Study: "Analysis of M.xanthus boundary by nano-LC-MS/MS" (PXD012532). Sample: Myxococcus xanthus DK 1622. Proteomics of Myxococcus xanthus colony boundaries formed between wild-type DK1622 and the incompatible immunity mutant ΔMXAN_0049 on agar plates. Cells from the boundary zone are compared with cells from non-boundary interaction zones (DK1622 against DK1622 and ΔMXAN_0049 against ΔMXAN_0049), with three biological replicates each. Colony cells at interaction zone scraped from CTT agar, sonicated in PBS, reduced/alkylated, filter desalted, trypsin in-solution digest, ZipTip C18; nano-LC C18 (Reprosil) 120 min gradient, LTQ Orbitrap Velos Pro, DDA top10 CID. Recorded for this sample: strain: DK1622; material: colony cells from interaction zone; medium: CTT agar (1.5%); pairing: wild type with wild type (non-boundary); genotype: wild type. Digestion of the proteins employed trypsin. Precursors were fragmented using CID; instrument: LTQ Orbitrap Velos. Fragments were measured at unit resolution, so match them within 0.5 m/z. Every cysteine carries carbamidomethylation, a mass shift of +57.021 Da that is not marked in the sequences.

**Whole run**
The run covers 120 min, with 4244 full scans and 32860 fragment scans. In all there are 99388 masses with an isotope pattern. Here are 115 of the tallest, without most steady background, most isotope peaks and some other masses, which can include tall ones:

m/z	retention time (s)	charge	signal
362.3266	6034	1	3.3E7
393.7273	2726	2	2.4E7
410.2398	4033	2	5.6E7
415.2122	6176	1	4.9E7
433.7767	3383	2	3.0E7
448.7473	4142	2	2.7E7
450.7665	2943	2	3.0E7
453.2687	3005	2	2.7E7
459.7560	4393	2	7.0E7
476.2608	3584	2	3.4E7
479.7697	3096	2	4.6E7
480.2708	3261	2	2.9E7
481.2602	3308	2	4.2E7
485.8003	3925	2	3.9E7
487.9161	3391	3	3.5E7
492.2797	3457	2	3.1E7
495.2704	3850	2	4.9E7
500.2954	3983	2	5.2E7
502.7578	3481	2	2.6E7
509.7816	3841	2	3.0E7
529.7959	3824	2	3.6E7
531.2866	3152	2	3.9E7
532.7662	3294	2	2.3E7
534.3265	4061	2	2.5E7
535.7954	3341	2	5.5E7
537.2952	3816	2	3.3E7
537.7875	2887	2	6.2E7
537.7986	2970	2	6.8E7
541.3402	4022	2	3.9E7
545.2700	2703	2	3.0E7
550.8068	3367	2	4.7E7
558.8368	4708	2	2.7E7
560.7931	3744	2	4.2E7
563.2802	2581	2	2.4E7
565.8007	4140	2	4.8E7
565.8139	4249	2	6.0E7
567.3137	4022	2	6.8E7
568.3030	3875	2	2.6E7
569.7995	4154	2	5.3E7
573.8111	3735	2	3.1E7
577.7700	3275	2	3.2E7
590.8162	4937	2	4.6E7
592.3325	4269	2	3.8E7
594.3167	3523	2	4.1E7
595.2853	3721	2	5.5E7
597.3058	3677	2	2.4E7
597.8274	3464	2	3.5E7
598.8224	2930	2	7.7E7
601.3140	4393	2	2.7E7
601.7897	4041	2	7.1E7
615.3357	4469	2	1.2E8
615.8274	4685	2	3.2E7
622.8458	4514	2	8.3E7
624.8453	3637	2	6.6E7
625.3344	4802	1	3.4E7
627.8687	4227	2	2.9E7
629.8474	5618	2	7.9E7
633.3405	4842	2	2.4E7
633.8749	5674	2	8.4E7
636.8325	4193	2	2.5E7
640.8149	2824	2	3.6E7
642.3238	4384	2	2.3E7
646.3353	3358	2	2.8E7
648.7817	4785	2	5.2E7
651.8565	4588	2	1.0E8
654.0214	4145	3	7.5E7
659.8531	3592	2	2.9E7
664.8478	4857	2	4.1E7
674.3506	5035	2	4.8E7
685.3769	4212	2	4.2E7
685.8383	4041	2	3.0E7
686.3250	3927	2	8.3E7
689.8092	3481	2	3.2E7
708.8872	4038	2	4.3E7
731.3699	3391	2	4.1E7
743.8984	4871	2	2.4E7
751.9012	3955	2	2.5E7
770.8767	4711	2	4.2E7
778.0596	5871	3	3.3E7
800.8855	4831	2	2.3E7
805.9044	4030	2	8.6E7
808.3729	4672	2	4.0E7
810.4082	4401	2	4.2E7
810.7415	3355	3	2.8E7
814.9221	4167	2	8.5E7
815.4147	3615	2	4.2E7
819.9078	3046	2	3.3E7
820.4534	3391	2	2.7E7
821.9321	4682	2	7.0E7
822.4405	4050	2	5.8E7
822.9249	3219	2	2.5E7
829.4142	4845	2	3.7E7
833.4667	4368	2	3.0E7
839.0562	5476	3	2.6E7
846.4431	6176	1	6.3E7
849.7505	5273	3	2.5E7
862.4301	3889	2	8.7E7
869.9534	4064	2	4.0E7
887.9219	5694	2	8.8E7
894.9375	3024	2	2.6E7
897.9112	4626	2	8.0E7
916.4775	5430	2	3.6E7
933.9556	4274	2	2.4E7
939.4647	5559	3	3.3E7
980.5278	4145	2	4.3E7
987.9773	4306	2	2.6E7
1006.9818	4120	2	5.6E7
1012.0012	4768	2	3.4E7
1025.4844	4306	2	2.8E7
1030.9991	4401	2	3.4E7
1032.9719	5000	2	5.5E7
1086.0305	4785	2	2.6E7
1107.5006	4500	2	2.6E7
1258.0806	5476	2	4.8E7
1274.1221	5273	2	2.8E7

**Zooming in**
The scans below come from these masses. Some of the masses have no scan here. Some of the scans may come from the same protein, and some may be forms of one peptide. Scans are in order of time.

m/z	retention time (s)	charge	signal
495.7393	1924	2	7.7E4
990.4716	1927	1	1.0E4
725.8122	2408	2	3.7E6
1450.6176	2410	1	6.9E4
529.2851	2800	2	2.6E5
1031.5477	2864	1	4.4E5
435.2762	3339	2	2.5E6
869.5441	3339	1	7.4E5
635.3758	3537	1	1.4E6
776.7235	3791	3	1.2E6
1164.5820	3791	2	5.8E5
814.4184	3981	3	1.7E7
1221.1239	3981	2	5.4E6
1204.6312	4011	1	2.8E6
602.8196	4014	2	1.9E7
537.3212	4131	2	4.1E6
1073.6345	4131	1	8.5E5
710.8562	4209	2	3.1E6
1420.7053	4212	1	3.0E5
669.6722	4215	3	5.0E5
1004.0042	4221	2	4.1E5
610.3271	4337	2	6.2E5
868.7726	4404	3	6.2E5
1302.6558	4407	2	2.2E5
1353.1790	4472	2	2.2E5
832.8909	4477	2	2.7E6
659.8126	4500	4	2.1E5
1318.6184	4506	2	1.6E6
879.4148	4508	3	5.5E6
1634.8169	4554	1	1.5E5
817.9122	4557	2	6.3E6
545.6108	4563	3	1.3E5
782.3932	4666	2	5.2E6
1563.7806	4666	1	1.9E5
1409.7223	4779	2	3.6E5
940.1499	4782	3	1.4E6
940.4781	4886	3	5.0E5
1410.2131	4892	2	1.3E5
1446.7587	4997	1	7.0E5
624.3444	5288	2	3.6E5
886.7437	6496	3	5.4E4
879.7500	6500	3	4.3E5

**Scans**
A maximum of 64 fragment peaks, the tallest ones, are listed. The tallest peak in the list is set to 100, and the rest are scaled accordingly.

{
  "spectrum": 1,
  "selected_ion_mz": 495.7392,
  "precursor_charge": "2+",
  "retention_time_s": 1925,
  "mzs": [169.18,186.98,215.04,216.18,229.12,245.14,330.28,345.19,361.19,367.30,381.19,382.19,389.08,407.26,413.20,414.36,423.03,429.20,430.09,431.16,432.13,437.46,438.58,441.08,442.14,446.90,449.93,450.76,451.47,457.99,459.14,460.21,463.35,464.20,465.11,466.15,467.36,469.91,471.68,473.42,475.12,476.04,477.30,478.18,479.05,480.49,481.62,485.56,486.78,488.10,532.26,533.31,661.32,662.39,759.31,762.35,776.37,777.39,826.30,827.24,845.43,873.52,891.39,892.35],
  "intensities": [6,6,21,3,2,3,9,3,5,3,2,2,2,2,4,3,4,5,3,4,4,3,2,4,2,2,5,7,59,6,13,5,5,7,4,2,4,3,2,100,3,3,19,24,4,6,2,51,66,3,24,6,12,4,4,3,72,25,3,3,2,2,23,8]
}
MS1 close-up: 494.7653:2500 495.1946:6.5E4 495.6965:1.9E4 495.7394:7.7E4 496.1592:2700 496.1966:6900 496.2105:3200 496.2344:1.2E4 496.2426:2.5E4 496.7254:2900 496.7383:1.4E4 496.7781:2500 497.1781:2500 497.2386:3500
Explained peaks:
y3	361.19
y5	532.26
y6	661.32
y7	776.37
y8	891.39
b2	215.04
b3	330.28
b4	459.14
y7-NH3	759.31
b4-H2O	441.08
b8-H2O	826.30
b8-NH3	827.24
a2	186.98
a4	431.16
prec-H2O++	486.78
b4 13C	460.21
y5 13C	533.31
y6 13C	662.39
y7 13C	777.39
y8 13C	892.35
Assignment: VDDEGNTIK - very strong
Source protein: TonB-dependent transporter Oar (oar, P38370)

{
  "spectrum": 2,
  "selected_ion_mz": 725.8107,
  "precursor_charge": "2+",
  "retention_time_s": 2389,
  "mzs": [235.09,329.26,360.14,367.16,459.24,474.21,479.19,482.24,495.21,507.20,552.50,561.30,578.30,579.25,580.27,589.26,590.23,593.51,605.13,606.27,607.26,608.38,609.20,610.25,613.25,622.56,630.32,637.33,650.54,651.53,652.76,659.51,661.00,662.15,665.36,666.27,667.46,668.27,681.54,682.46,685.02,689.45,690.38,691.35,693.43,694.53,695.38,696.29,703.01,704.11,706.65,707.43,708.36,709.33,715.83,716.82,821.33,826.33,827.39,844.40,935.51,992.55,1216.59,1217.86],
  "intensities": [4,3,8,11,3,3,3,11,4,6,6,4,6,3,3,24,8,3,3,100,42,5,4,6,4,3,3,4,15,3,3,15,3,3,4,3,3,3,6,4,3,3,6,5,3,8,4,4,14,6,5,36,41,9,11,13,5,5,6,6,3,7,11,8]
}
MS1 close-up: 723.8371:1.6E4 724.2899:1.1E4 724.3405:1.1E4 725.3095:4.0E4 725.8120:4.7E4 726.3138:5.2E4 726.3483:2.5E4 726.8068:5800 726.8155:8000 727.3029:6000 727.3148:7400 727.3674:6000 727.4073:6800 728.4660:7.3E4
Relative to scan 1, the neutral mass is about 460.14 Da heavier. The peaks in common include that scan's b4. Shifted by that mass: scan 1's y3 to 821.33 (y7 here), y5 to 992.55 (y9 here).
Explained peaks:
y2	235.09
y4	479.19
y7	821.33
y8	935.51
y9	992.55
y10++	561.30
b4	459.24
b6	630.32
b8	844.40
b11	1216.59
b12++	659.51
y5-H2O	589.26
b6-NH3	613.25
b8-H2O	826.33
b8-NH3	827.39
b12-H2O++	650.54
prec-H2O++	716.82
Assignment: VDDEGNTIKDETD - very strong
Source protein: TonB-dependent transporter Oar (oar, P38370)

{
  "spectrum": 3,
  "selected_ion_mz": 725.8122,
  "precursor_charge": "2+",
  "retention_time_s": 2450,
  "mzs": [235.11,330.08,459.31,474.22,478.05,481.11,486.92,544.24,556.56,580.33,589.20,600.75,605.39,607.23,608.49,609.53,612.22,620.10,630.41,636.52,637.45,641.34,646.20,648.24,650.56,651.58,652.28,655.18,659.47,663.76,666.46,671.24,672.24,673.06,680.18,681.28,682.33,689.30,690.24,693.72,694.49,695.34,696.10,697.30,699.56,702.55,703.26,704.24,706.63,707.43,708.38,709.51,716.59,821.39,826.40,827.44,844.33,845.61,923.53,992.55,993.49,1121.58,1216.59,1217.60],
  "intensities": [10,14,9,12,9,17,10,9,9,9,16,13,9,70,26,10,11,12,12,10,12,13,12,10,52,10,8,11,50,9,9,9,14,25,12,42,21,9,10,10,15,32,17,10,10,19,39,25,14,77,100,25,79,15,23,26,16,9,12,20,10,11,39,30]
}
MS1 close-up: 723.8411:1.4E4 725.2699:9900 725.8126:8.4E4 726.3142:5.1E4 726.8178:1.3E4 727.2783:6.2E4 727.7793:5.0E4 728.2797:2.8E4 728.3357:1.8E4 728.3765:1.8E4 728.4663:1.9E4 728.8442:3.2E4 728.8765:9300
The same precursor as scan 2. The peaks in common include that scan's b8, b11, b12++, y2, y7 and y9.
Explained peaks:
y2	235.11
y5	607.23
y7	821.39
y9	992.55
y10	1121.58
b3	330.08
b8	844.33
b11	1216.59
b12++	659.47
y5-H2O	589.20
b6-H2O	612.22
b8-H2O	826.40
b8-NH3	827.44
b4 or y8-H2O++	459.31
prec-H2O++	716.59
y9 13C	993.49
b11 13C	1217.60
Assignment: VDDEGNTIKDETD - very strong
Source protein: TonB-dependent transporter Oar (oar, P38370)

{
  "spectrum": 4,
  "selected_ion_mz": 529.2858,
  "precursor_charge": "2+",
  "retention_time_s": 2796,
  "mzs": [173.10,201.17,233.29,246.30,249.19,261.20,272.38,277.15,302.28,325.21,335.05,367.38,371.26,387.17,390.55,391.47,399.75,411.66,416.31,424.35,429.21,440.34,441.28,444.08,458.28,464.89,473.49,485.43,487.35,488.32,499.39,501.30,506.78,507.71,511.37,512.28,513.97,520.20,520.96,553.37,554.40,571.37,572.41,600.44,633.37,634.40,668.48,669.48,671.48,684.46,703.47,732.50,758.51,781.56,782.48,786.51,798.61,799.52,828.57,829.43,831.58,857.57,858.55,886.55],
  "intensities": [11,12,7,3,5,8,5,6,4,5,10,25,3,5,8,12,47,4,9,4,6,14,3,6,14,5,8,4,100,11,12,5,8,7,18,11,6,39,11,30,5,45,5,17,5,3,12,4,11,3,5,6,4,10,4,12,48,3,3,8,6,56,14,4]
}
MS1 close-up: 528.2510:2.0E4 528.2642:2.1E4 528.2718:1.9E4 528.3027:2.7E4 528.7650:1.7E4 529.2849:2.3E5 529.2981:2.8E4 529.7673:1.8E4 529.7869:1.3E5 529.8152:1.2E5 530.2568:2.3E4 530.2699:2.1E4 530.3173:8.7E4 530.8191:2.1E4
Explained peaks:
y2	246.30
y5	487.35
y6	600.44
y7	671.48
y8	786.51
y9	857.57
b2	201.17
b3	272.38
b5	458.28
b6	571.37
b7	668.48
b5-H2O	440.34
b6-H2O	553.37
a2	173.10
prec-H2O++	520.20
b5-H2O 13C	441.28
y5 13C	488.32
b6-H2O 13C	554.40
b6 13C	572.41
b7 13C	669.48
y9 13C	858.55
Assignment: TVADAIPGSAR - very strong
Source protein: TonB-dependent transporter Oar (oar, P38370)

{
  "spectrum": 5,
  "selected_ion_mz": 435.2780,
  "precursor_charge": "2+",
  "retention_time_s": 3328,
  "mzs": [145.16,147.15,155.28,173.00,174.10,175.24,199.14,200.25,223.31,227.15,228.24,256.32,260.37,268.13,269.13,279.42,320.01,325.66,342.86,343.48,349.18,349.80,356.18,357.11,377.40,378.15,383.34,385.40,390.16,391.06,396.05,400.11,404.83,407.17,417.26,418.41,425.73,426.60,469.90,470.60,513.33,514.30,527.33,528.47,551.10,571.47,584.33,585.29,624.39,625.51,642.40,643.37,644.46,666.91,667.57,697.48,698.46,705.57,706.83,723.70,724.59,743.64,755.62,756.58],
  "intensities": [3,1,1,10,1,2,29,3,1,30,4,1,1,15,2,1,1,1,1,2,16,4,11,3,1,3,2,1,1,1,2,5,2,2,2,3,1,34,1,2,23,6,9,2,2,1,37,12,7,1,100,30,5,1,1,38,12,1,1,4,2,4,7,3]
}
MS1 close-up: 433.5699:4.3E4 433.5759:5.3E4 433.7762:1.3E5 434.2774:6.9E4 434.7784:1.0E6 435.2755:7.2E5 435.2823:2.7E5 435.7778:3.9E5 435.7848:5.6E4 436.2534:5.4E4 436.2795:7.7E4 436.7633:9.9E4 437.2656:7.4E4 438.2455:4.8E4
Explained peaks:
y5	527.33
y6	584.33
y7	697.48
y7++	349.18
b2	173.00
b5	400.11
y3-NH3	356.18
b3-H2O	268.13
a2	145.16
prec-H2O++	426.60
y3-NH3 13C	357.11
y5 13C	528.47
y6 13C	585.29
y7 13C	698.46
Assignment: ATLGGPILK - very strong
Source protein: TonB-dependent transporter Oar (oar, P38370)

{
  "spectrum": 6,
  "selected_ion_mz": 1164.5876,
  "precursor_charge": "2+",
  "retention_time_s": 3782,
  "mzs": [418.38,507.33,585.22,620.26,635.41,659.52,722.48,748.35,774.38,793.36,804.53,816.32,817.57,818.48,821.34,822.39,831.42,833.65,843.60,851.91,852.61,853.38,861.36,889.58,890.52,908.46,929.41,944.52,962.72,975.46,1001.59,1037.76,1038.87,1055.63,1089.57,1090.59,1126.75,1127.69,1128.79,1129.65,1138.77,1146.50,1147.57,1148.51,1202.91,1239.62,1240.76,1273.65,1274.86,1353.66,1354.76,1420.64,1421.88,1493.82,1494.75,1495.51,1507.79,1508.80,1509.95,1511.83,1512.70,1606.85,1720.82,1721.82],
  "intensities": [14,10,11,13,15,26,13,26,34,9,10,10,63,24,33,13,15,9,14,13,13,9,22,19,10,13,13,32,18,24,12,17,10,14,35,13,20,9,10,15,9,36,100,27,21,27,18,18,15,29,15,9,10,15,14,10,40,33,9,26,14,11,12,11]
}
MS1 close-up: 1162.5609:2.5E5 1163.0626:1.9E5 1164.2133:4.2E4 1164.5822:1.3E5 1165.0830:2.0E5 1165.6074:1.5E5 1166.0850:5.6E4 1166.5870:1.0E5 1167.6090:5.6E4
Explained peaks:
y9	817.57
y11	975.46
y12	1089.57
y14	1273.65
y15	1420.64
y16	1507.79
y17	1606.85
y18	1720.82
y19++	929.41
b6	722.48
b7	821.34
b8	908.46
b9	1055.63
b10	1126.75
b11	1239.62
b12	1353.66
b14	1511.83
b14-H2O	1493.82
a7	793.36
y9 13C	818.48
b7 13C	822.39
y12 13C	1090.59
b10 13C	1127.69
b11 13C	1240.76
b12 13C	1354.76
y16 13C	1508.80
b14 13C	1512.70
y18 13C	1721.82
Assignment: INQDHNVSFALNGTPTSTGGLGK - very strong
Source protein: TonB-dependent transporter Oar (oar, P38370)

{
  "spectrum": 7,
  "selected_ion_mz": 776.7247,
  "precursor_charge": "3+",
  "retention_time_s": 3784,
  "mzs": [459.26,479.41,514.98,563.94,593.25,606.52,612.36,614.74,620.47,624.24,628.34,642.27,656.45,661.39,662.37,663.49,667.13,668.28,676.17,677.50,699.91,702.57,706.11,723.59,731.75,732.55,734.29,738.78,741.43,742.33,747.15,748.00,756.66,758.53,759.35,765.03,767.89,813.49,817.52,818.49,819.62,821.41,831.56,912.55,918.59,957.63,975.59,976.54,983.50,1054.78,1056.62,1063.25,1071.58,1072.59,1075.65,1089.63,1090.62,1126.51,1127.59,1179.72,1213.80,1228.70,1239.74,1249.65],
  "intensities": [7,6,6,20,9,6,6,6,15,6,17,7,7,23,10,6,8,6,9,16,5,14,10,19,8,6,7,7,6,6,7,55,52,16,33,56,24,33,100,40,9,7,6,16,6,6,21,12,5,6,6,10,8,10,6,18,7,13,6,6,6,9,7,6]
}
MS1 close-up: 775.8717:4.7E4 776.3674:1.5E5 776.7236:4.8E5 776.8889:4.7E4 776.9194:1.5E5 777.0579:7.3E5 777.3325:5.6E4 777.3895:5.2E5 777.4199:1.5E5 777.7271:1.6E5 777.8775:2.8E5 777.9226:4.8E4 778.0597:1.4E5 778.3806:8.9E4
Same neutral mass as scan 6, at another charge and at about the same time. Recurring here: that scan's b7, b10, b11, y9, y11 and y12.
Explained peaks:
y9	817.52
y10	918.59
y11	975.59
y12	1089.63
b7	821.41
b10	1126.51
b10++	563.94
b11	1239.74
b11++	620.47
b12++	677.50
b13++	706.11
b14++	756.66
b21++	1063.25
y12-H2O	1071.58
y12-NH3	1072.59
y9 13C	818.49
y11 13C	976.54
y12 13C	1090.62
b10 13C	1127.59
Assignment: INQDHNVSFALNGTPTSTGGLGK - strong
Source protein: TonB-dependent transporter Oar (oar, P38370)

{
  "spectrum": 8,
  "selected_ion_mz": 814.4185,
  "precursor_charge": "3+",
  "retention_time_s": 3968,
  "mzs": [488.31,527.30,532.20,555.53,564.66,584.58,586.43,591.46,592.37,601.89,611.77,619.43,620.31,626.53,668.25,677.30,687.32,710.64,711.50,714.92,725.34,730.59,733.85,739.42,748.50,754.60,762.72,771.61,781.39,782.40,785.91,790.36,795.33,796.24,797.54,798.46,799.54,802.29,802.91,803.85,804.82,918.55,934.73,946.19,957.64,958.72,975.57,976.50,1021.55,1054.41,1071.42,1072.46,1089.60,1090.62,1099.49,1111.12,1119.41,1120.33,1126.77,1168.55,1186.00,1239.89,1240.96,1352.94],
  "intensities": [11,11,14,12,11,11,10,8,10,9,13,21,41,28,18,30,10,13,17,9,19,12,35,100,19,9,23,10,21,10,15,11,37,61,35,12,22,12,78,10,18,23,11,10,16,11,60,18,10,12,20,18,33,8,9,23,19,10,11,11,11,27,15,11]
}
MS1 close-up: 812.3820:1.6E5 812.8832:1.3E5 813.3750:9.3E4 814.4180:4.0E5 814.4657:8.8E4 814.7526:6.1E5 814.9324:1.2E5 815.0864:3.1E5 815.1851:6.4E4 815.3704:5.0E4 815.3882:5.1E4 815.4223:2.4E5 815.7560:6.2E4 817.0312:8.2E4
Compared with scan 6, this peptide measures about 113.07 Da heavier. The peaks in common include that scan's y11 and y12. Shifted by that mass: scan 6's b8 to 1021.55 (b9 here), b9 to 1168.55 (b10 here).
Explained peaks:
y7	619.43
y10	918.55
y11	975.57
y11++	488.31
y12	1089.60
y13++	601.89
y16++	754.60
y22+++	739.42
b9	1021.55
b10	1168.55
b13++	733.85
b14++	762.72
y19+++ or b11++	620.31
y11 13C	976.50
y12 13C	1090.62
Assignment: LINQDHNVSFALNGTPTSTGGLGK - very strong
Source protein: TonB-dependent transporter Oar (oar, P38370)

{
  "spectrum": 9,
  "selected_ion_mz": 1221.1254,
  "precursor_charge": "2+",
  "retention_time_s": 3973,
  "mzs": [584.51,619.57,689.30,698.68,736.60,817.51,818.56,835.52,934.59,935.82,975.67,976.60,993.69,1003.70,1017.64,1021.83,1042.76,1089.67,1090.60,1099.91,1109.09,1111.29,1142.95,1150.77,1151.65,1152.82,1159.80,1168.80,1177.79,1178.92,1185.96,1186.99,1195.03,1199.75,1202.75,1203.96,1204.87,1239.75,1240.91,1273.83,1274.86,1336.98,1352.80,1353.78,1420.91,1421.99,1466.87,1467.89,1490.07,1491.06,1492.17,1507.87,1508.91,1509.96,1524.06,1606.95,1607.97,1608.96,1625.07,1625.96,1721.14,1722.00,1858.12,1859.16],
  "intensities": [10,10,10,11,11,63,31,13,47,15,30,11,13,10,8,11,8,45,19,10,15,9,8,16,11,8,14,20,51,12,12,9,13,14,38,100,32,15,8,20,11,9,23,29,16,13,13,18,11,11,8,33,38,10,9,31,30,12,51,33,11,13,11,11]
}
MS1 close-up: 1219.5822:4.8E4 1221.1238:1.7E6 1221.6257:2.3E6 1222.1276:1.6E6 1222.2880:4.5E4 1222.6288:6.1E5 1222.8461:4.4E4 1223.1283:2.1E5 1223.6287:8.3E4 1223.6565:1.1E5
The same neutral mass as scan 8, at another charge and at about the same time. Recurring here: scan 8's b10, y7, y11 and y12.
Explained peaks:
y7	619.57
y9	817.51
y11	975.67
y12	1089.67
y13	1202.75
y14	1273.83
y15	1420.91
y16	1507.87
y17	1606.95
y18	1721.14
y19	1858.12
b5	584.51
b7	835.52
b8	934.59
b10	1168.80
b11	1239.75
b12	1352.80
b13	1466.87
b15	1625.07
b16	1722.00
b9-H2O	1003.70
b10-H2O	1150.77
a9	993.69
y9 13C	818.56
y11 13C	976.60
y12 13C	1090.60
b11 13C	1240.91
y14 13C	1274.86
y15 13C	1421.99
y16 13C	1508.91
y17 13C	1607.97
b15 13C	1625.96
y19 13C	1859.16
Assignment: LINQDHNVSFALNGTPTSTGGLGK - very strong
Source protein: TonB-dependent transporter Oar (oar, P38370)

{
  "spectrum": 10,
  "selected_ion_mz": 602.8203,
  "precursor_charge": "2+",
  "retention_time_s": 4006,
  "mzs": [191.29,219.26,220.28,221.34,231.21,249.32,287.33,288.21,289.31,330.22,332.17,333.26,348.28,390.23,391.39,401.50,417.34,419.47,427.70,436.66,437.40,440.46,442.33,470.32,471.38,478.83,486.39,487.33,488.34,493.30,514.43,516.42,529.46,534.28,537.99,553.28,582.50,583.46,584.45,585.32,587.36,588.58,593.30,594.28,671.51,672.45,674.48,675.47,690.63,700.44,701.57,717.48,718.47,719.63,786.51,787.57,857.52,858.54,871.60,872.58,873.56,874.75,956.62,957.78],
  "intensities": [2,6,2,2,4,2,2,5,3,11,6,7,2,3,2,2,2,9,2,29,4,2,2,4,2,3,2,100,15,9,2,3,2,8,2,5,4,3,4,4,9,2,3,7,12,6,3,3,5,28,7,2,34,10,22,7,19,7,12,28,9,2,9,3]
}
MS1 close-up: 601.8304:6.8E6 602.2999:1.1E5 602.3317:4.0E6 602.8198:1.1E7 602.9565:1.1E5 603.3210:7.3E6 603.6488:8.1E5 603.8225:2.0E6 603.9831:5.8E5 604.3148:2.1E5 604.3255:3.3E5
Relative to scan 4, this peptide measures about 147.07 Da heavier. Recurring here: that scan's y5, y7, y8 and y9. Moved by the same mass: scan 4's b2 to 348.28 (b3 here), b3 to 419.47 (b4 here), b6 to 718.47 (b7 here).
Explained peaks:
y3	333.26
y4	390.23
y5	487.33
y7	671.51
y8	786.51
y9	857.52
y10	956.62
y10++	478.83
b3	348.28
b4	419.47
b5	534.28
b7	718.47
b9	872.58
y6-H2O	582.50
b2-H2O	231.21
b3-H2O	330.22
b5-H2O	516.42
b6-H2O	587.36
b7-H2O	700.44
y5 13C	488.34
y7 13C	672.45
b7-H2O 13C	701.57
b7 13C	719.63
y9 13C	858.54
b9 13C	873.56
y10 13C	957.78
Assignment: FTVADAIPGSAR - very strong
Source protein: TonB-dependent transporter Oar (oar, P38370)

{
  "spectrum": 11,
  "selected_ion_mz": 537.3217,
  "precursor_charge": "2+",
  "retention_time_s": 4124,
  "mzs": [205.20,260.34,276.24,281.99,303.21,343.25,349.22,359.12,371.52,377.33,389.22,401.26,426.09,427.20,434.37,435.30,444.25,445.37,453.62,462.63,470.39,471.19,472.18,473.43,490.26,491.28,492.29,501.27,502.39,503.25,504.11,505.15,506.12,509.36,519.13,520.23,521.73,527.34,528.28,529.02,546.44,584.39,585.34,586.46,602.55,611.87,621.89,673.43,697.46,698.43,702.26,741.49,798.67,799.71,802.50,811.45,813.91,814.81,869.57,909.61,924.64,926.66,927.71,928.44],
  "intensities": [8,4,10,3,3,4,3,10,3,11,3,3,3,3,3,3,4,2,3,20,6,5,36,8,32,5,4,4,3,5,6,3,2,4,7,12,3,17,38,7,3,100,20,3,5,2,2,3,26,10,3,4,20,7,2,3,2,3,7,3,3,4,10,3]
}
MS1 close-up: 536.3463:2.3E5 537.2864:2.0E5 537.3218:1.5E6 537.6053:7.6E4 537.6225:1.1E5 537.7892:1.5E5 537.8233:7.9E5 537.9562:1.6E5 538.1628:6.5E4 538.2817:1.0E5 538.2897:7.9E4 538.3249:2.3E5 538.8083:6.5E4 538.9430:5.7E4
Against scan 5, this peptide measures about 204.09 Da heavier. Recurring here: that scan's y5, y6 and y7. Shifted by that mass: that scan's b2 to 377.33 (b4 here).
Explained peaks:
y2	260.34
y4	470.39
y5	527.34
y6	584.39
y7	697.46
y8	798.67
y9	869.57
y10	926.66
b2	205.20
b3	276.24
b4	377.33
b5	490.26
b10	927.71
b4-H2O	359.12
b5-H2O	472.18
prec-H2O++	528.28
b5 13C	491.28
y6 13C	585.34
y7 13C	698.43
y8 13C	799.71
Assignment: FGATLGGPILK - very strong
Source protein: TonB-dependent transporter Oar (oar, P38370)

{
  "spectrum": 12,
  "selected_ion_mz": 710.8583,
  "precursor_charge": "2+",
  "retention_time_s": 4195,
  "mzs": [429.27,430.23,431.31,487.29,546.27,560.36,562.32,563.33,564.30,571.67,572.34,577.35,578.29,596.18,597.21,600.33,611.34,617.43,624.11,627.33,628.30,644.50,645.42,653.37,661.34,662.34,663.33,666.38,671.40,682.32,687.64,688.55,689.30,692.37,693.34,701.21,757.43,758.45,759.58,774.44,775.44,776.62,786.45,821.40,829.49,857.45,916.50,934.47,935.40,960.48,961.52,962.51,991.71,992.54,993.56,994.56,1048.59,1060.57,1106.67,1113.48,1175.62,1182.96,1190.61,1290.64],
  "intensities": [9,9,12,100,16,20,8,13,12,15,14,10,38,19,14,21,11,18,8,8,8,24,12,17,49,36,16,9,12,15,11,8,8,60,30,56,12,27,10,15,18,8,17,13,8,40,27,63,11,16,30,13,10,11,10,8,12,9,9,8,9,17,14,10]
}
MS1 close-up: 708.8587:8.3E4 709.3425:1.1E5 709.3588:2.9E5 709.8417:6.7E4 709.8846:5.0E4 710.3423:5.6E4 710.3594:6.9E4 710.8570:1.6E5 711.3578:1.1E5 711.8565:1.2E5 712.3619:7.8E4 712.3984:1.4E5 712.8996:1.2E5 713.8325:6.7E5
Against scan 10, the neutral mass is about 216.08 Da heavier. Recurring here: scan 10's y5, y7, y8 and y9. Moved by the same mass: that scan's b3 to 564.30 (b5 here), b7 to 934.47 (b9 here).
Explained peaks:
y5	487.29
y6	600.33
y7	671.40
y8	786.45
y9	857.45
y9++	429.27
b5	564.30
b8	821.40
b9	934.47
b12	1175.62
y7-H2O	653.37
b5-H2O	546.27
b9-H2O	916.50
a11	1060.57
b9 13C	935.40
Assignment: TDFTVADAIPGSAR - strong
Source protein: TonB-dependent transporter Oar (oar, P38370)

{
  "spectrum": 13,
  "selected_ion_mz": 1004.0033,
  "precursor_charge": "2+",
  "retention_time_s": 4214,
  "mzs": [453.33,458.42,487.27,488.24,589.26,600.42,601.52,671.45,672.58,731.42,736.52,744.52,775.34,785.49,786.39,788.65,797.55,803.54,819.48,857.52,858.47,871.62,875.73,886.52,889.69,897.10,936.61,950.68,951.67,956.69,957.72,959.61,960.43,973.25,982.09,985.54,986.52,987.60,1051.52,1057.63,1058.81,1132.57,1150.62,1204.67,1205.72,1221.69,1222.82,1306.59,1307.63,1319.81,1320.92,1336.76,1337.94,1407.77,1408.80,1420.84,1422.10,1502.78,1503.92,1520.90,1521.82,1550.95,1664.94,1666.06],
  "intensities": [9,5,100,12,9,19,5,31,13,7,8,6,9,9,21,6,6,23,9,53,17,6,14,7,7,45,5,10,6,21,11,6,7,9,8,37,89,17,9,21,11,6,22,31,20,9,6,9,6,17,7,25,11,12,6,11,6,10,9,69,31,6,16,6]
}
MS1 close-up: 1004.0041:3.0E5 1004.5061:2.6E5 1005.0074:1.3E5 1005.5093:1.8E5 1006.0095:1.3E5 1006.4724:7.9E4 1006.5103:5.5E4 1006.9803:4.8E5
Compared with scan 12, this peptide measures about 586.29 Da heavier. The peaks in common include scan 12's y5, y6, y7 and y9. Moved by the same mass: scan 12's b5 to 1150.62 (b10 here), b8 to 1407.77 (b13 here), b9 to 1520.90 (b14 here).
Explained peaks:
y5	487.27
y6	600.42
y7	671.45
y9	857.52
y10	956.69
y11	1057.63
y12	1204.67
y13	1319.81
y14	1420.84
y16	1664.94
y17++	897.10
b4	458.42
b7	803.54
b8	950.68
b9	1051.52
b10	1150.62
b11	1221.69
b12	1336.76
b13	1407.77
b14	1520.90
b7-H2O	785.49
b10-H2O	1132.57
b14-H2O	1502.78
a7 or y15++	775.34
y8 or b7-NH3	786.39
y5 13C	488.24
y6 13C	601.52
y7 13C	672.58
y9 13C	858.47
b8 13C	951.67
y10 13C	957.72
y11 13C	1058.81
y12 13C	1205.72
b11 13C	1222.82
y13 13C	1320.92
b12 13C	1337.94
b13 13C	1408.80
b14-H2O 13C	1503.92
b14 13C	1521.82
y16 13C	1666.06
Assignment: TIKDETDFTVADAIPGSAR - very strong
Source protein: TonB-dependent transporter Oar (oar, P38370)

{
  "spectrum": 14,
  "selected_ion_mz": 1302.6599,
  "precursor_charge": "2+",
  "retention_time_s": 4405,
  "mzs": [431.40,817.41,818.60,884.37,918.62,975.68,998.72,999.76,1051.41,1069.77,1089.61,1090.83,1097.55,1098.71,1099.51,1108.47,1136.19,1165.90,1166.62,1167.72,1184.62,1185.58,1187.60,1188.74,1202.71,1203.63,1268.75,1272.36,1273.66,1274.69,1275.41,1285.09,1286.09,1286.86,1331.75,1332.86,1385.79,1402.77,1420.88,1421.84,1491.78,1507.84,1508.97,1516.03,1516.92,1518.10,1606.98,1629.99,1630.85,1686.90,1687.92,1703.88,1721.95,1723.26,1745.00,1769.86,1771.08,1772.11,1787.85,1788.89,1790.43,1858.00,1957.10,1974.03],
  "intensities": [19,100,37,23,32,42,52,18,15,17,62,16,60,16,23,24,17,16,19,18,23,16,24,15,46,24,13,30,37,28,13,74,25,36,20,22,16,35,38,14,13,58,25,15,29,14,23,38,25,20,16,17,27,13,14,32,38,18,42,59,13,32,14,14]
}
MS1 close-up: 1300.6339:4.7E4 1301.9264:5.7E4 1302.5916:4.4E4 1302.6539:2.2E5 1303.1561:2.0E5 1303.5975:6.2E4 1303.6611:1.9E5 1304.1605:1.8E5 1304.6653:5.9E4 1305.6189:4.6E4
Relative to scan 9, the neutral mass is about 163.07 Da heavier. The peaks in common include that scan's y11, y12, y13, y14, y15, y16, y17 and y19. Shifted by that mass: scan 9's b7 to 998.72 (b8 here), b8 to 1097.55 (b9 here), b10 to 1331.75 (b11 here), b11 to 1402.77 (b12 here), b12 to 1516.03 (b13 here).
Explained peaks:
y5	431.40
y9	817.41
y10	918.62
y11	975.68
y12	1089.61
y13	1202.71
y14	1273.66
y15	1420.88
y16	1507.84
y17	1606.98
y19	1858.00
y21++	1051.41
y22++	1108.47
b7	884.37
b8	998.72
b9	1097.55
b10	1184.62
b11	1331.75
b12	1402.77
b13	1516.03
b14	1629.99
b15	1686.90
b16	1787.85
y18-NH3	1703.88
b10-H2O	1166.62
b12-NH3	1385.79
b16-H2O	1769.86
y9 13C	818.60
b8 13C	999.76
b9 13C	1098.71
b10 13C	1185.58
y13 13C	1203.63
y14 13C	1274.69
y15 13C	1421.84
y16 13C	1508.97
b14 13C	1630.85
b15 13C	1687.92
Assignment: YLINQDHNVSFALNGTPTSTGGLGK - very strong
Source protein: TonB-dependent transporter Oar (oar, P38370)

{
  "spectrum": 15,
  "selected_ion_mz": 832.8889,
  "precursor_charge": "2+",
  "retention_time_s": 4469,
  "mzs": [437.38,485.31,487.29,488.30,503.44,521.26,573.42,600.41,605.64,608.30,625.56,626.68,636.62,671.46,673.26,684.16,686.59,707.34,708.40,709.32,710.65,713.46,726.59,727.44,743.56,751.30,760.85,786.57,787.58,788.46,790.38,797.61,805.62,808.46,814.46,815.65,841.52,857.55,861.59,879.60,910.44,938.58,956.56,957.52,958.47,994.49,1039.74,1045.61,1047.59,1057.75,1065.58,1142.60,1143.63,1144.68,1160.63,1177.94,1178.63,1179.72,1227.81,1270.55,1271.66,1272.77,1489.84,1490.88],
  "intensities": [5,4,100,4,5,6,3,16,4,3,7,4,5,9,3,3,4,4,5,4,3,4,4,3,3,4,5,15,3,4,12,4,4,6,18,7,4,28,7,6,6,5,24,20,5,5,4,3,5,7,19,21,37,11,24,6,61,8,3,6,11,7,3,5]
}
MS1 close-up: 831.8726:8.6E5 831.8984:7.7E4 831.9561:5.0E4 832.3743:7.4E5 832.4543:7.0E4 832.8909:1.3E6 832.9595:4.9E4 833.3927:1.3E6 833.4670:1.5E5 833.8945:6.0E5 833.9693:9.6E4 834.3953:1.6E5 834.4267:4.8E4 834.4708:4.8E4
Relative to scan 12, this peptide measures about 244.06 Da heavier. Recurring here: that scan's y5, y6, y7, y8 and y9. Moved by the same mass: that scan's b5 to 808.46 (b7 here), b8 to 1065.58 (b10 here), b9 to 1178.63 (b11 here).
Explained peaks:
y5	487.29
y6	600.41
y7	671.46
y8	786.57
y9	857.55
y10	956.56
y11	1057.75
b5	608.30
b6	709.32
b7	808.46
b8	879.60
b9	994.49
b10	1065.58
b11	1178.63
b15	1490.88
y10-H2O	938.58
y11-H2O	1039.74
b7-H2O	790.38
b8-H2O	861.59
b10-H2O	1047.59
b11-H2O	1160.63
y5 13C	488.30
y8 13C	787.58
b11 13C	1179.72
Assignment: DETDFTVADAIPGSAR - very strong
Source protein: TonB-dependent transporter Oar (oar, P38370)

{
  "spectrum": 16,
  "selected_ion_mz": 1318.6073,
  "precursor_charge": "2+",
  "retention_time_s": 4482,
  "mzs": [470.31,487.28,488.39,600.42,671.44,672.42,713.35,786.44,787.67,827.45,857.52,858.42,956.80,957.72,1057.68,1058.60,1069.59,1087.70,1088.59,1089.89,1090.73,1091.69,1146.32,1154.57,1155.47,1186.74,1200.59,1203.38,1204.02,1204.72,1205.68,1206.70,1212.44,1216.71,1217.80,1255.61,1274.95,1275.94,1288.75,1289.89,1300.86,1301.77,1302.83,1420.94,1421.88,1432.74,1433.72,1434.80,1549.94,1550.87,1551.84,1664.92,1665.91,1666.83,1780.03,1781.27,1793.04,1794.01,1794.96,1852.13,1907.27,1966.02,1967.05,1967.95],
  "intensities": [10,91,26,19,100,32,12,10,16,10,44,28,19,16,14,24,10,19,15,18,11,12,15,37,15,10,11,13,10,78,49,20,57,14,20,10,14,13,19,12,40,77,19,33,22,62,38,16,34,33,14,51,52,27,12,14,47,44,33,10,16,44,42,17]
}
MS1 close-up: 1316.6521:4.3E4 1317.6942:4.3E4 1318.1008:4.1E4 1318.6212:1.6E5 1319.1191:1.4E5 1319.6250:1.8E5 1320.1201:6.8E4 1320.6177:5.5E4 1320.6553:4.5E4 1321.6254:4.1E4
Against scan 13, the neutral mass is about 629.21 Da heavier. Recurring here: that scan's y6, y7, y9, y10, y11, y12, y14 and y16. Shifted by that mass: that scan's b4 to 1087.70 (b10 here), b7 to 1432.74 (b13 here), b10 to 1780.03 (b16 here), b12 to 1966.02 (b18 here).
Explained peaks:
y5	487.28
y6	600.42
y7	671.44
y8	786.44
y9	857.52
y10	956.80
y11	1057.68
y12	1204.72
y14	1420.94
y15	1549.94
y16	1664.92
y17	1793.04
y21++	1089.89
b10	1087.70
b11	1216.71
b13	1432.74
b16	1780.03
b18	1966.02
y5-NH3	470.31
y12-H2O	1186.74
b7-H2O	713.35
b8-NH3	827.45
b10-H2O	1069.59
y5 13C	488.39
y7 13C	672.42
y9 13C	858.42
b10 13C	1088.59
y12 13C	1205.68
y14 13C	1421.88
b13 13C	1433.72
y15 13C	1550.87
y16 13C	1665.91
y17 13C	1794.01
b18 13C	1967.05
Assignment: VDDEGNTIKDETDFTVADAIPGSAR - strong
Source protein: TonB-dependent transporter Oar (oar, P38370)

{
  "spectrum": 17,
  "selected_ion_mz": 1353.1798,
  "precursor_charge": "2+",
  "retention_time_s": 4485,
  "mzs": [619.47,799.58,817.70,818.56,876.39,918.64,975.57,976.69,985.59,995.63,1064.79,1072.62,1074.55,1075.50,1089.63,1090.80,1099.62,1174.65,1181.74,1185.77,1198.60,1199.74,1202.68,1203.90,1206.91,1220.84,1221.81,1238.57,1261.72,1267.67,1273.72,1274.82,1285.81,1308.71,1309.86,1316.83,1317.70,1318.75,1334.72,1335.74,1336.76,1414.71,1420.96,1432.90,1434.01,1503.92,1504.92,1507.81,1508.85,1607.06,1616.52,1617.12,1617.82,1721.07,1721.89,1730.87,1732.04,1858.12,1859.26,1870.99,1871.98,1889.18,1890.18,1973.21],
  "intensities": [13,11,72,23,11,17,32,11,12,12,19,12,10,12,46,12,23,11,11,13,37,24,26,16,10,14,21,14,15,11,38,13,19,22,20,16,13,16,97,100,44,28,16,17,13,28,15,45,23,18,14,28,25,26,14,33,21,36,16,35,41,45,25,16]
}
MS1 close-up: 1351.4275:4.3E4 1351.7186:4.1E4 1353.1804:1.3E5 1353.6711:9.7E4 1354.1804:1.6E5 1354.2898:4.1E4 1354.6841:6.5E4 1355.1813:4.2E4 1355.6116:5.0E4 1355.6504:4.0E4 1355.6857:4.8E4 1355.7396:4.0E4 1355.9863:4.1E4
Compared with scan 14, this peptide measures about 101.04 Da heavier. Recurring here: that scan's y11, y12, y13, y14, y15, y16, y17 and y19. Moved by the same mass: scan 14's b7 to 985.59 (b8 here), b8 to 1099.62 (b9 here), b9 to 1198.60 (b10 here), b10 to 1285.81 (b11 here), b11 to 1432.90 (b12 here).
Explained peaks:
y7	619.47
y9	817.70
y10	918.64
y11	975.57
y12	1089.63
y13	1202.68
y14	1273.72
y15	1420.96
y16	1507.81
y17	1607.06
y18	1721.07
y19	1858.12
y20	1973.21
b8	985.59
b9	1099.62
b10	1198.60
b11	1285.81
b12	1432.90
b13	1503.92
b15	1730.87
b17	1889.18
y9-H2O	799.58
y12-NH3	1072.62
y13-NH3	1185.77
b10-NH3	1181.74
b11-H2O	1267.67
b12-H2O	1414.71
b17-H2O	1870.99
y9 13C	818.56
y11 13C	976.69
y12 13C	1090.80
b10 13C	1199.74
y14 13C	1274.82
b12 13C	1434.01
b13 13C	1504.92
y16 13C	1508.85
y18 13C	1721.89
b15 13C	1732.04
y19 13C	1859.26
b17-H2O 13C	1871.98
b17 13C	1890.18
Assignment: TYLINQDHNVSFALNGTPTSTGGLGK - very strong
Source protein: TonB-dependent transporter Oar (oar, P38370)

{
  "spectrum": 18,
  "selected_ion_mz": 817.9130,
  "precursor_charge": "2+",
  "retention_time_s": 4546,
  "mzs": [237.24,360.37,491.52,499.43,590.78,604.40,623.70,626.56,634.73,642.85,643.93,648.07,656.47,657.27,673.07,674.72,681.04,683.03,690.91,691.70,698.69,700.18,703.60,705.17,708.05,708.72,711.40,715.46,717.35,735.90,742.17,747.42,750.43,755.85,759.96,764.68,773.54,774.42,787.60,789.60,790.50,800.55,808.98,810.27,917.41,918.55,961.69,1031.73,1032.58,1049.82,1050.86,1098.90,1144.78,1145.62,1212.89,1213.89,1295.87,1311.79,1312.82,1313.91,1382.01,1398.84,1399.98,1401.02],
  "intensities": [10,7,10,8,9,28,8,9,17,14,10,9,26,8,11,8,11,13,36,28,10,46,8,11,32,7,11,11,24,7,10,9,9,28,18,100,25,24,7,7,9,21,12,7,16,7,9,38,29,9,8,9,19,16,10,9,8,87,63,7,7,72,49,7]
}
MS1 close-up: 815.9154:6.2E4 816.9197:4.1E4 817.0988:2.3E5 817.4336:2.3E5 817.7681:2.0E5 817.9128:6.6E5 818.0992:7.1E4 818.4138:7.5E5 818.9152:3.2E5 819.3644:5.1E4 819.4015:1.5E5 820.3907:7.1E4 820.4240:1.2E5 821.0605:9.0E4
Explained peaks:
y2	237.24
y6	674.72
y7	789.60
y8	917.41
y9	1031.73
y10	1144.78
b4	491.52
b5	604.40
b8	961.69
b10	1212.89
b11	1311.79
b12	1398.84
b12++	700.18
b13++	773.54
b3-H2O	360.37
b12-NH3	1382.01
y6-H2O or b11++	656.47
prec-H2O++	808.98
y8 13C	918.55
y9 13C	1032.58
y10 13C	1145.62
b10 13C	1213.89
b11 13C	1312.82
b12 13C	1399.98
Assignment: LTYLINQDHNVSFA - very strong
Source protein: TonB-dependent transporter Oar (oar, P38370)

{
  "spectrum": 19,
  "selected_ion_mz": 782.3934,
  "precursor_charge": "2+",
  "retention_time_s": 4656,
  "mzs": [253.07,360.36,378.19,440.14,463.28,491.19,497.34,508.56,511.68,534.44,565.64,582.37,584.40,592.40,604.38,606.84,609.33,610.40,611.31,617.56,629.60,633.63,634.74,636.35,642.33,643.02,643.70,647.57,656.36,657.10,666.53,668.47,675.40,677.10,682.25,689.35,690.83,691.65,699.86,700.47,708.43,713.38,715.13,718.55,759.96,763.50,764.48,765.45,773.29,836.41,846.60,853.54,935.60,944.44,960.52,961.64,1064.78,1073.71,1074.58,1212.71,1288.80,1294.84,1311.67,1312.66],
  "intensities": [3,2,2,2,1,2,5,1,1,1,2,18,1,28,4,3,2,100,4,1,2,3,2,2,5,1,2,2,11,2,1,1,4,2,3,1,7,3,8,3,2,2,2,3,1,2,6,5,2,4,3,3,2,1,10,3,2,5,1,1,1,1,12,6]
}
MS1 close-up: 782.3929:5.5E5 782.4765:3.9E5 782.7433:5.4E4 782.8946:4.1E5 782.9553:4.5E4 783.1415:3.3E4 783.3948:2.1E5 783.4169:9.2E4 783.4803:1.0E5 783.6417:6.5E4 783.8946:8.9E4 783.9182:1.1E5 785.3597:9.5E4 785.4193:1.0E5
Relative to scan 18, this peptide measures about 71.04 Da lighter. The peaks in common include scan 18's b5, b11 and b12++. Shifted by that mass: scan 18's y9 to 960.52 (y8 here), y10 to 1073.71 (y9 here).
Explained peaks:
y2	253.07
y8	960.52
y9	1073.71
y11++	675.40
b5	604.38
b11	1311.67
b11++	656.36
b12++	699.86
y9 13C	1074.58
b11 13C	1312.66
Assignment: LTYLINQDHNVSF - very strong
Source protein: TonB-dependent transporter Oar (oar, P38370)

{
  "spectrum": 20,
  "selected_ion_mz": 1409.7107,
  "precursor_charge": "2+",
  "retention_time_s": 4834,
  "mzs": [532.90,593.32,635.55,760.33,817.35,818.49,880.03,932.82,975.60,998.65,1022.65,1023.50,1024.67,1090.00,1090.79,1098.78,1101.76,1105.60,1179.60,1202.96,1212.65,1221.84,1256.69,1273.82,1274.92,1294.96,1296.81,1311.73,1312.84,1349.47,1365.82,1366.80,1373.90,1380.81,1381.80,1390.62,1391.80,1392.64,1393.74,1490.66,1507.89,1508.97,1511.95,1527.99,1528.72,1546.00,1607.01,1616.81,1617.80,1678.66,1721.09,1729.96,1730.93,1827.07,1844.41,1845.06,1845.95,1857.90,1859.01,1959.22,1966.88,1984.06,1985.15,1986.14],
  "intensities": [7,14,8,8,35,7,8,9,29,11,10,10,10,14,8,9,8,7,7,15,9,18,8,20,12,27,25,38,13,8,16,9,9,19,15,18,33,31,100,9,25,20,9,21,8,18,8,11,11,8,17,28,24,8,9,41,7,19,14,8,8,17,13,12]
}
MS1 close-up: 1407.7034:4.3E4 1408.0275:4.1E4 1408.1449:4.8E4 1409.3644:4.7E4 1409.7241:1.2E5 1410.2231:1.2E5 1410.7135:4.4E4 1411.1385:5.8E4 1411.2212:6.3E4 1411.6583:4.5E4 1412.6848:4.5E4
Against scan 17, this peptide measures about 113.06 Da heavier. The peaks in common include that scan's y9, y11, y13, y14, y16, y17, y18 and y19. Shifted by that mass: that scan's b8 to 1098.78 (b9 here), b9 to 1212.65 (b10 here), b10 to 1311.73 (b11 here), b12 to 1546.00 (b13 here), b13 to 1616.81 (b14 here).
Explained peaks:
y9	817.35
y11	975.60
y13	1202.96
y14	1273.82
y16	1507.89
y17	1607.01
y18	1721.09
y19	1857.90
b9	1098.78
b10	1212.65
b11	1311.73
b13	1546.00
b14	1616.81
b15	1729.96
y14-NH3	1256.69
b12-H2O	1380.81
b13-H2O	1527.99
b13-NH3	1528.72
b16-NH3	1827.07
b18-H2O	1984.06
y14 13C	1274.92
b11 13C	1312.84
y16 13C	1508.97
b14 13C	1617.80
b15 13C	1730.93
y19 13C	1859.01
Assignment: LTYLINQDHNVSFALNGTPTSTGGLGK - strong
Source protein: TonB-dependent transporter Oar (oar, P38370)

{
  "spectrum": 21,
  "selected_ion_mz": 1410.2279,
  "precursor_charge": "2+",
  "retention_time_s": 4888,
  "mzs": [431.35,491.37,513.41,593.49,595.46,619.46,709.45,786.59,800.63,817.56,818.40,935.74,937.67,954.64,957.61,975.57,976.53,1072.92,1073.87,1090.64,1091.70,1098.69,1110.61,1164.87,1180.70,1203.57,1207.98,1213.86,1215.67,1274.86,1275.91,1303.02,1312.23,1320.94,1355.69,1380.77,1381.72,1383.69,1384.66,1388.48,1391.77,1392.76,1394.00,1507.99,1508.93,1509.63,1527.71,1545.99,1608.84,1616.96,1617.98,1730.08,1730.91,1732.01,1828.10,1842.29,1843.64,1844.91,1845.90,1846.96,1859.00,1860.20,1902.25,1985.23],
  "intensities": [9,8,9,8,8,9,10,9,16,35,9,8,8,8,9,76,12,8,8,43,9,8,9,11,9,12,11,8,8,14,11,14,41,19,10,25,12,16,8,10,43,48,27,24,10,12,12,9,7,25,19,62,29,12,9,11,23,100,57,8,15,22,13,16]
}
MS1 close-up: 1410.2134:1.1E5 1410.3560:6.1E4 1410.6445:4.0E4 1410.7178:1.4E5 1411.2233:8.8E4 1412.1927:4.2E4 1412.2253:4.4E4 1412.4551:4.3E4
Compared with scan 20, this peptide measures about 1.03 Da heavier. Recurring here: that scan's b9, b13, b14, b15, y9 and y11.
Explained peaks:
y5	431.35
y7	619.46
y9	817.56
y11	975.57
y12	1090.64
y13	1203.57
y14	1274.86
y19	1859.00
b4	491.37
b9	1098.69
b13	1545.99
b14	1616.96
b15	1730.08
b16	1844.91
b17	1902.25
y11-H2O	957.61
y13-H2O++	593.49
b12-H2O	1380.77
b16-NH3	1828.10
y9 13C	818.40
y11 13C	976.53
y12 13C	1091.70
y14 13C	1275.91
b14 13C	1617.98
b15 13C	1730.91
b16 13C	1845.90
Assignment: LTYLINQDHNVSFALN[Deamidated]GTPTSTGGLGK - very strong
Source protein: TonB-dependent transporter Oar (oar, P38370)

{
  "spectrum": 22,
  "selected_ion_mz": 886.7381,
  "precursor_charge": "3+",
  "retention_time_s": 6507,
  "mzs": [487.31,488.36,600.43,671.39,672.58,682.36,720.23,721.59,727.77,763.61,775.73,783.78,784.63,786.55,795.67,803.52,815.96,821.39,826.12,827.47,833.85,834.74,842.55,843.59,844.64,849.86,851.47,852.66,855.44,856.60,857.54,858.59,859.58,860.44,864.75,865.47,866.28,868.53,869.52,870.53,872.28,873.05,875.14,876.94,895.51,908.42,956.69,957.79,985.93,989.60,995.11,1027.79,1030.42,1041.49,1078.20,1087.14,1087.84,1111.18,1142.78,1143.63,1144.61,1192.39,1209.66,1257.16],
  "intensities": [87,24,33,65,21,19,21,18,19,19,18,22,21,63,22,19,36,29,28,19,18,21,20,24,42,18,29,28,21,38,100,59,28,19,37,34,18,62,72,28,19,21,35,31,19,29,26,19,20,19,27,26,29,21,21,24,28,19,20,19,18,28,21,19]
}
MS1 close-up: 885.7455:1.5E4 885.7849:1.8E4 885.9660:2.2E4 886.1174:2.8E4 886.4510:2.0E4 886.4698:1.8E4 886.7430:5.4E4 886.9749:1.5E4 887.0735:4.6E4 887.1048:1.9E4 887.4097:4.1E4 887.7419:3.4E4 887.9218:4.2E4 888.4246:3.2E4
Explained peaks:
y5	487.31
y6	600.43
y9	857.54
y10	956.69
b19++	1030.42
b8-NH3	827.47
y7 or y13++	671.39
y8 or y15++	786.55
y5 13C	488.36
y9 13C	858.59
y10 13C	957.79
Assignment: VDDEGNTIKDETDFTVADAIPGSAR with a sodium ion in place of a proton (+21.982 Da); the site is not settled - weak
Source protein: TonB-dependent transporter Oar (oar, P38370), if the peptide is right

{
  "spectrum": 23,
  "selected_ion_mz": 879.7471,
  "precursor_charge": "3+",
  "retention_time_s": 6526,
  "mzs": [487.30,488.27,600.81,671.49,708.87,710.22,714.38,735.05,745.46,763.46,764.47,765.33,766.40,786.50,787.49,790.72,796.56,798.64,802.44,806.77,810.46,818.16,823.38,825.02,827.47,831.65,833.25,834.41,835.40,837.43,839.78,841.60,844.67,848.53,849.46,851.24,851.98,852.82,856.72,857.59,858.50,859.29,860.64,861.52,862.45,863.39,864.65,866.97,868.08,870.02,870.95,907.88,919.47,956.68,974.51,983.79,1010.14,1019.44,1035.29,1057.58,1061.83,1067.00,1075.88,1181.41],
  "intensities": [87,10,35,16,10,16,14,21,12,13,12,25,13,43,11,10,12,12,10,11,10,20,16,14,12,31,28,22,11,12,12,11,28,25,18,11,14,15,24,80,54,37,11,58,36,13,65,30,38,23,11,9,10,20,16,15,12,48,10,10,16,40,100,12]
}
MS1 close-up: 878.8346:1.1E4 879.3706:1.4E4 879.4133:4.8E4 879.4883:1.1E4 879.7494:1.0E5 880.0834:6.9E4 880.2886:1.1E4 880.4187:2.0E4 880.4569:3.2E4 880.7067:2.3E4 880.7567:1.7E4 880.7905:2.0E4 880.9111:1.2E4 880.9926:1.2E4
Relative to scan 16, the neutral mass is about 1.02 Da heavier. Shared peaks include that scan's y5, y7, y8, y9, y10 and y11.
Explained peaks:
y5	487.30
y7	671.49
y8	786.50
y9	857.59
y10	956.68
y11	1057.58
y16++	833.25
y20++	1061.83
b15++	841.60
b19++	1019.44
b20++	1075.88
b7-H2O	714.38
b8-H2O	827.47
y5 13C	488.27
y8 13C	787.49
y9 13C	858.50
Assignment: VDDEGN[Deamidated]TIKDETDFTVADAIPGSAR - moderate
Source protein: TonB-dependent transporter Oar (oar, P38370), if the peptide is right

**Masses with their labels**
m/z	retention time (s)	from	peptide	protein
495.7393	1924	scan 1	VDDEGNTIK	oar
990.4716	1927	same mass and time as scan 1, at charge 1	VDDEGNTIK	oar
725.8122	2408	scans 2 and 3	VDDEGNTIKDETD	oar
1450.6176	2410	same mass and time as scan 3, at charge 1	VDDEGNTIKDETD	oar
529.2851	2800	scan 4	TVADAIPGSAR	oar
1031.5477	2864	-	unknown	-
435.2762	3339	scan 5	ATLGGPILK	oar
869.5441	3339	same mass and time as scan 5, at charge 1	ATLGGPILK	oar
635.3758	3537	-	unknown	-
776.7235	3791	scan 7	INQDHNVSFALNGTPTSTGGLGK	oar
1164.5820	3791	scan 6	INQDHNVSFALNGTPTSTGGLGK	oar
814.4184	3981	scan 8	LINQDHNVSFALNGTPTSTGGLGK	oar
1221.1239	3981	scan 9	LINQDHNVSFALNGTPTSTGGLGK	oar
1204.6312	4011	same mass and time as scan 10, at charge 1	FTVADAIPGSAR	oar
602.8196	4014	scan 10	FTVADAIPGSAR	oar
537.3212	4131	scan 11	FGATLGGPILK	oar
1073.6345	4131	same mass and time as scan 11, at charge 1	FGATLGGPILK	oar
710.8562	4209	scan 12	TDFTVADAIPGSAR	oar
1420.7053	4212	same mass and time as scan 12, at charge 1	TDFTVADAIPGSAR	oar
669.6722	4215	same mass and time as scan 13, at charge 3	TIKDETDFTVADAIPGSAR	oar
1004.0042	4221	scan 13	TIKDETDFTVADAIPGSAR	oar
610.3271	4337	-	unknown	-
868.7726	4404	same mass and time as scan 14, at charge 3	YLINQDHNVSFALNGTPTSTGGLGK	oar
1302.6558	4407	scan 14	YLINQDHNVSFALNGTPTSTGGLGK	oar
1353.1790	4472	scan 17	TYLINQDHNVSFALNGTPTSTGGLGK	oar
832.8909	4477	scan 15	DETDFTVADAIPGSAR	oar
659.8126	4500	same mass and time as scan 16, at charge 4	VDDEGNTIKDETDFTVADAIPGSAR	oar
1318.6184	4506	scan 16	VDDEGNTIKDETDFTVADAIPGSAR	oar
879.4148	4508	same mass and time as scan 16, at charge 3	VDDEGNTIKDETDFTVADAIPGSAR	oar
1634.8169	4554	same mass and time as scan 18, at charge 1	LTYLINQDHNVSFA	oar
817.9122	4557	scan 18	LTYLINQDHNVSFA	oar
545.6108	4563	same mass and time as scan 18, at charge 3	LTYLINQDHNVSFA	oar
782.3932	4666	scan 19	LTYLINQDHNVSF	oar
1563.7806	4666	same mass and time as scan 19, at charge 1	LTYLINQDHNVSF	oar
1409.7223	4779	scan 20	LTYLINQDHNVSFALNGTPTSTGGLGK	oar
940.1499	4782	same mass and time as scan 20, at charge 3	LTYLINQDHNVSFALNGTPTSTGGLGK	oar
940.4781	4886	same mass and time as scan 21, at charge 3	LTYLINQDHNVSFALN[Deamidated]GTPTSTGGLGK	oar
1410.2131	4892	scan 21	LTYLINQDHNVSFALN[Deamidated]GTPTSTGGLGK	oar
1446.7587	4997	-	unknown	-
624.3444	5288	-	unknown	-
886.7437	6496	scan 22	VDDEGNTIKDETDFTVADAIPGSAR and a sodium ion in place of a proton (+21.982 Da), position not fixed by the fragments (only a guess)	oar, if the peptide is right
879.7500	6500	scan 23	VDDEGN[Deamidated]TIKDETDFTVADAIPGSAR (uncertain)	oar, if the peptide is right

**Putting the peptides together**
- Scans 1, 2, 3, 4, 5, 6, 7, 8, 9, 10, 11, 12, 13, 14, 15, 16, 17, 18, 19, 20 and 21: 17 peptides of TonB-dependent transporter Oar (oar, P38370). These scans cover residues 288-298, 325-349 and 364-390 of its 1061 residues. Scans 22 and 23 may belong here too.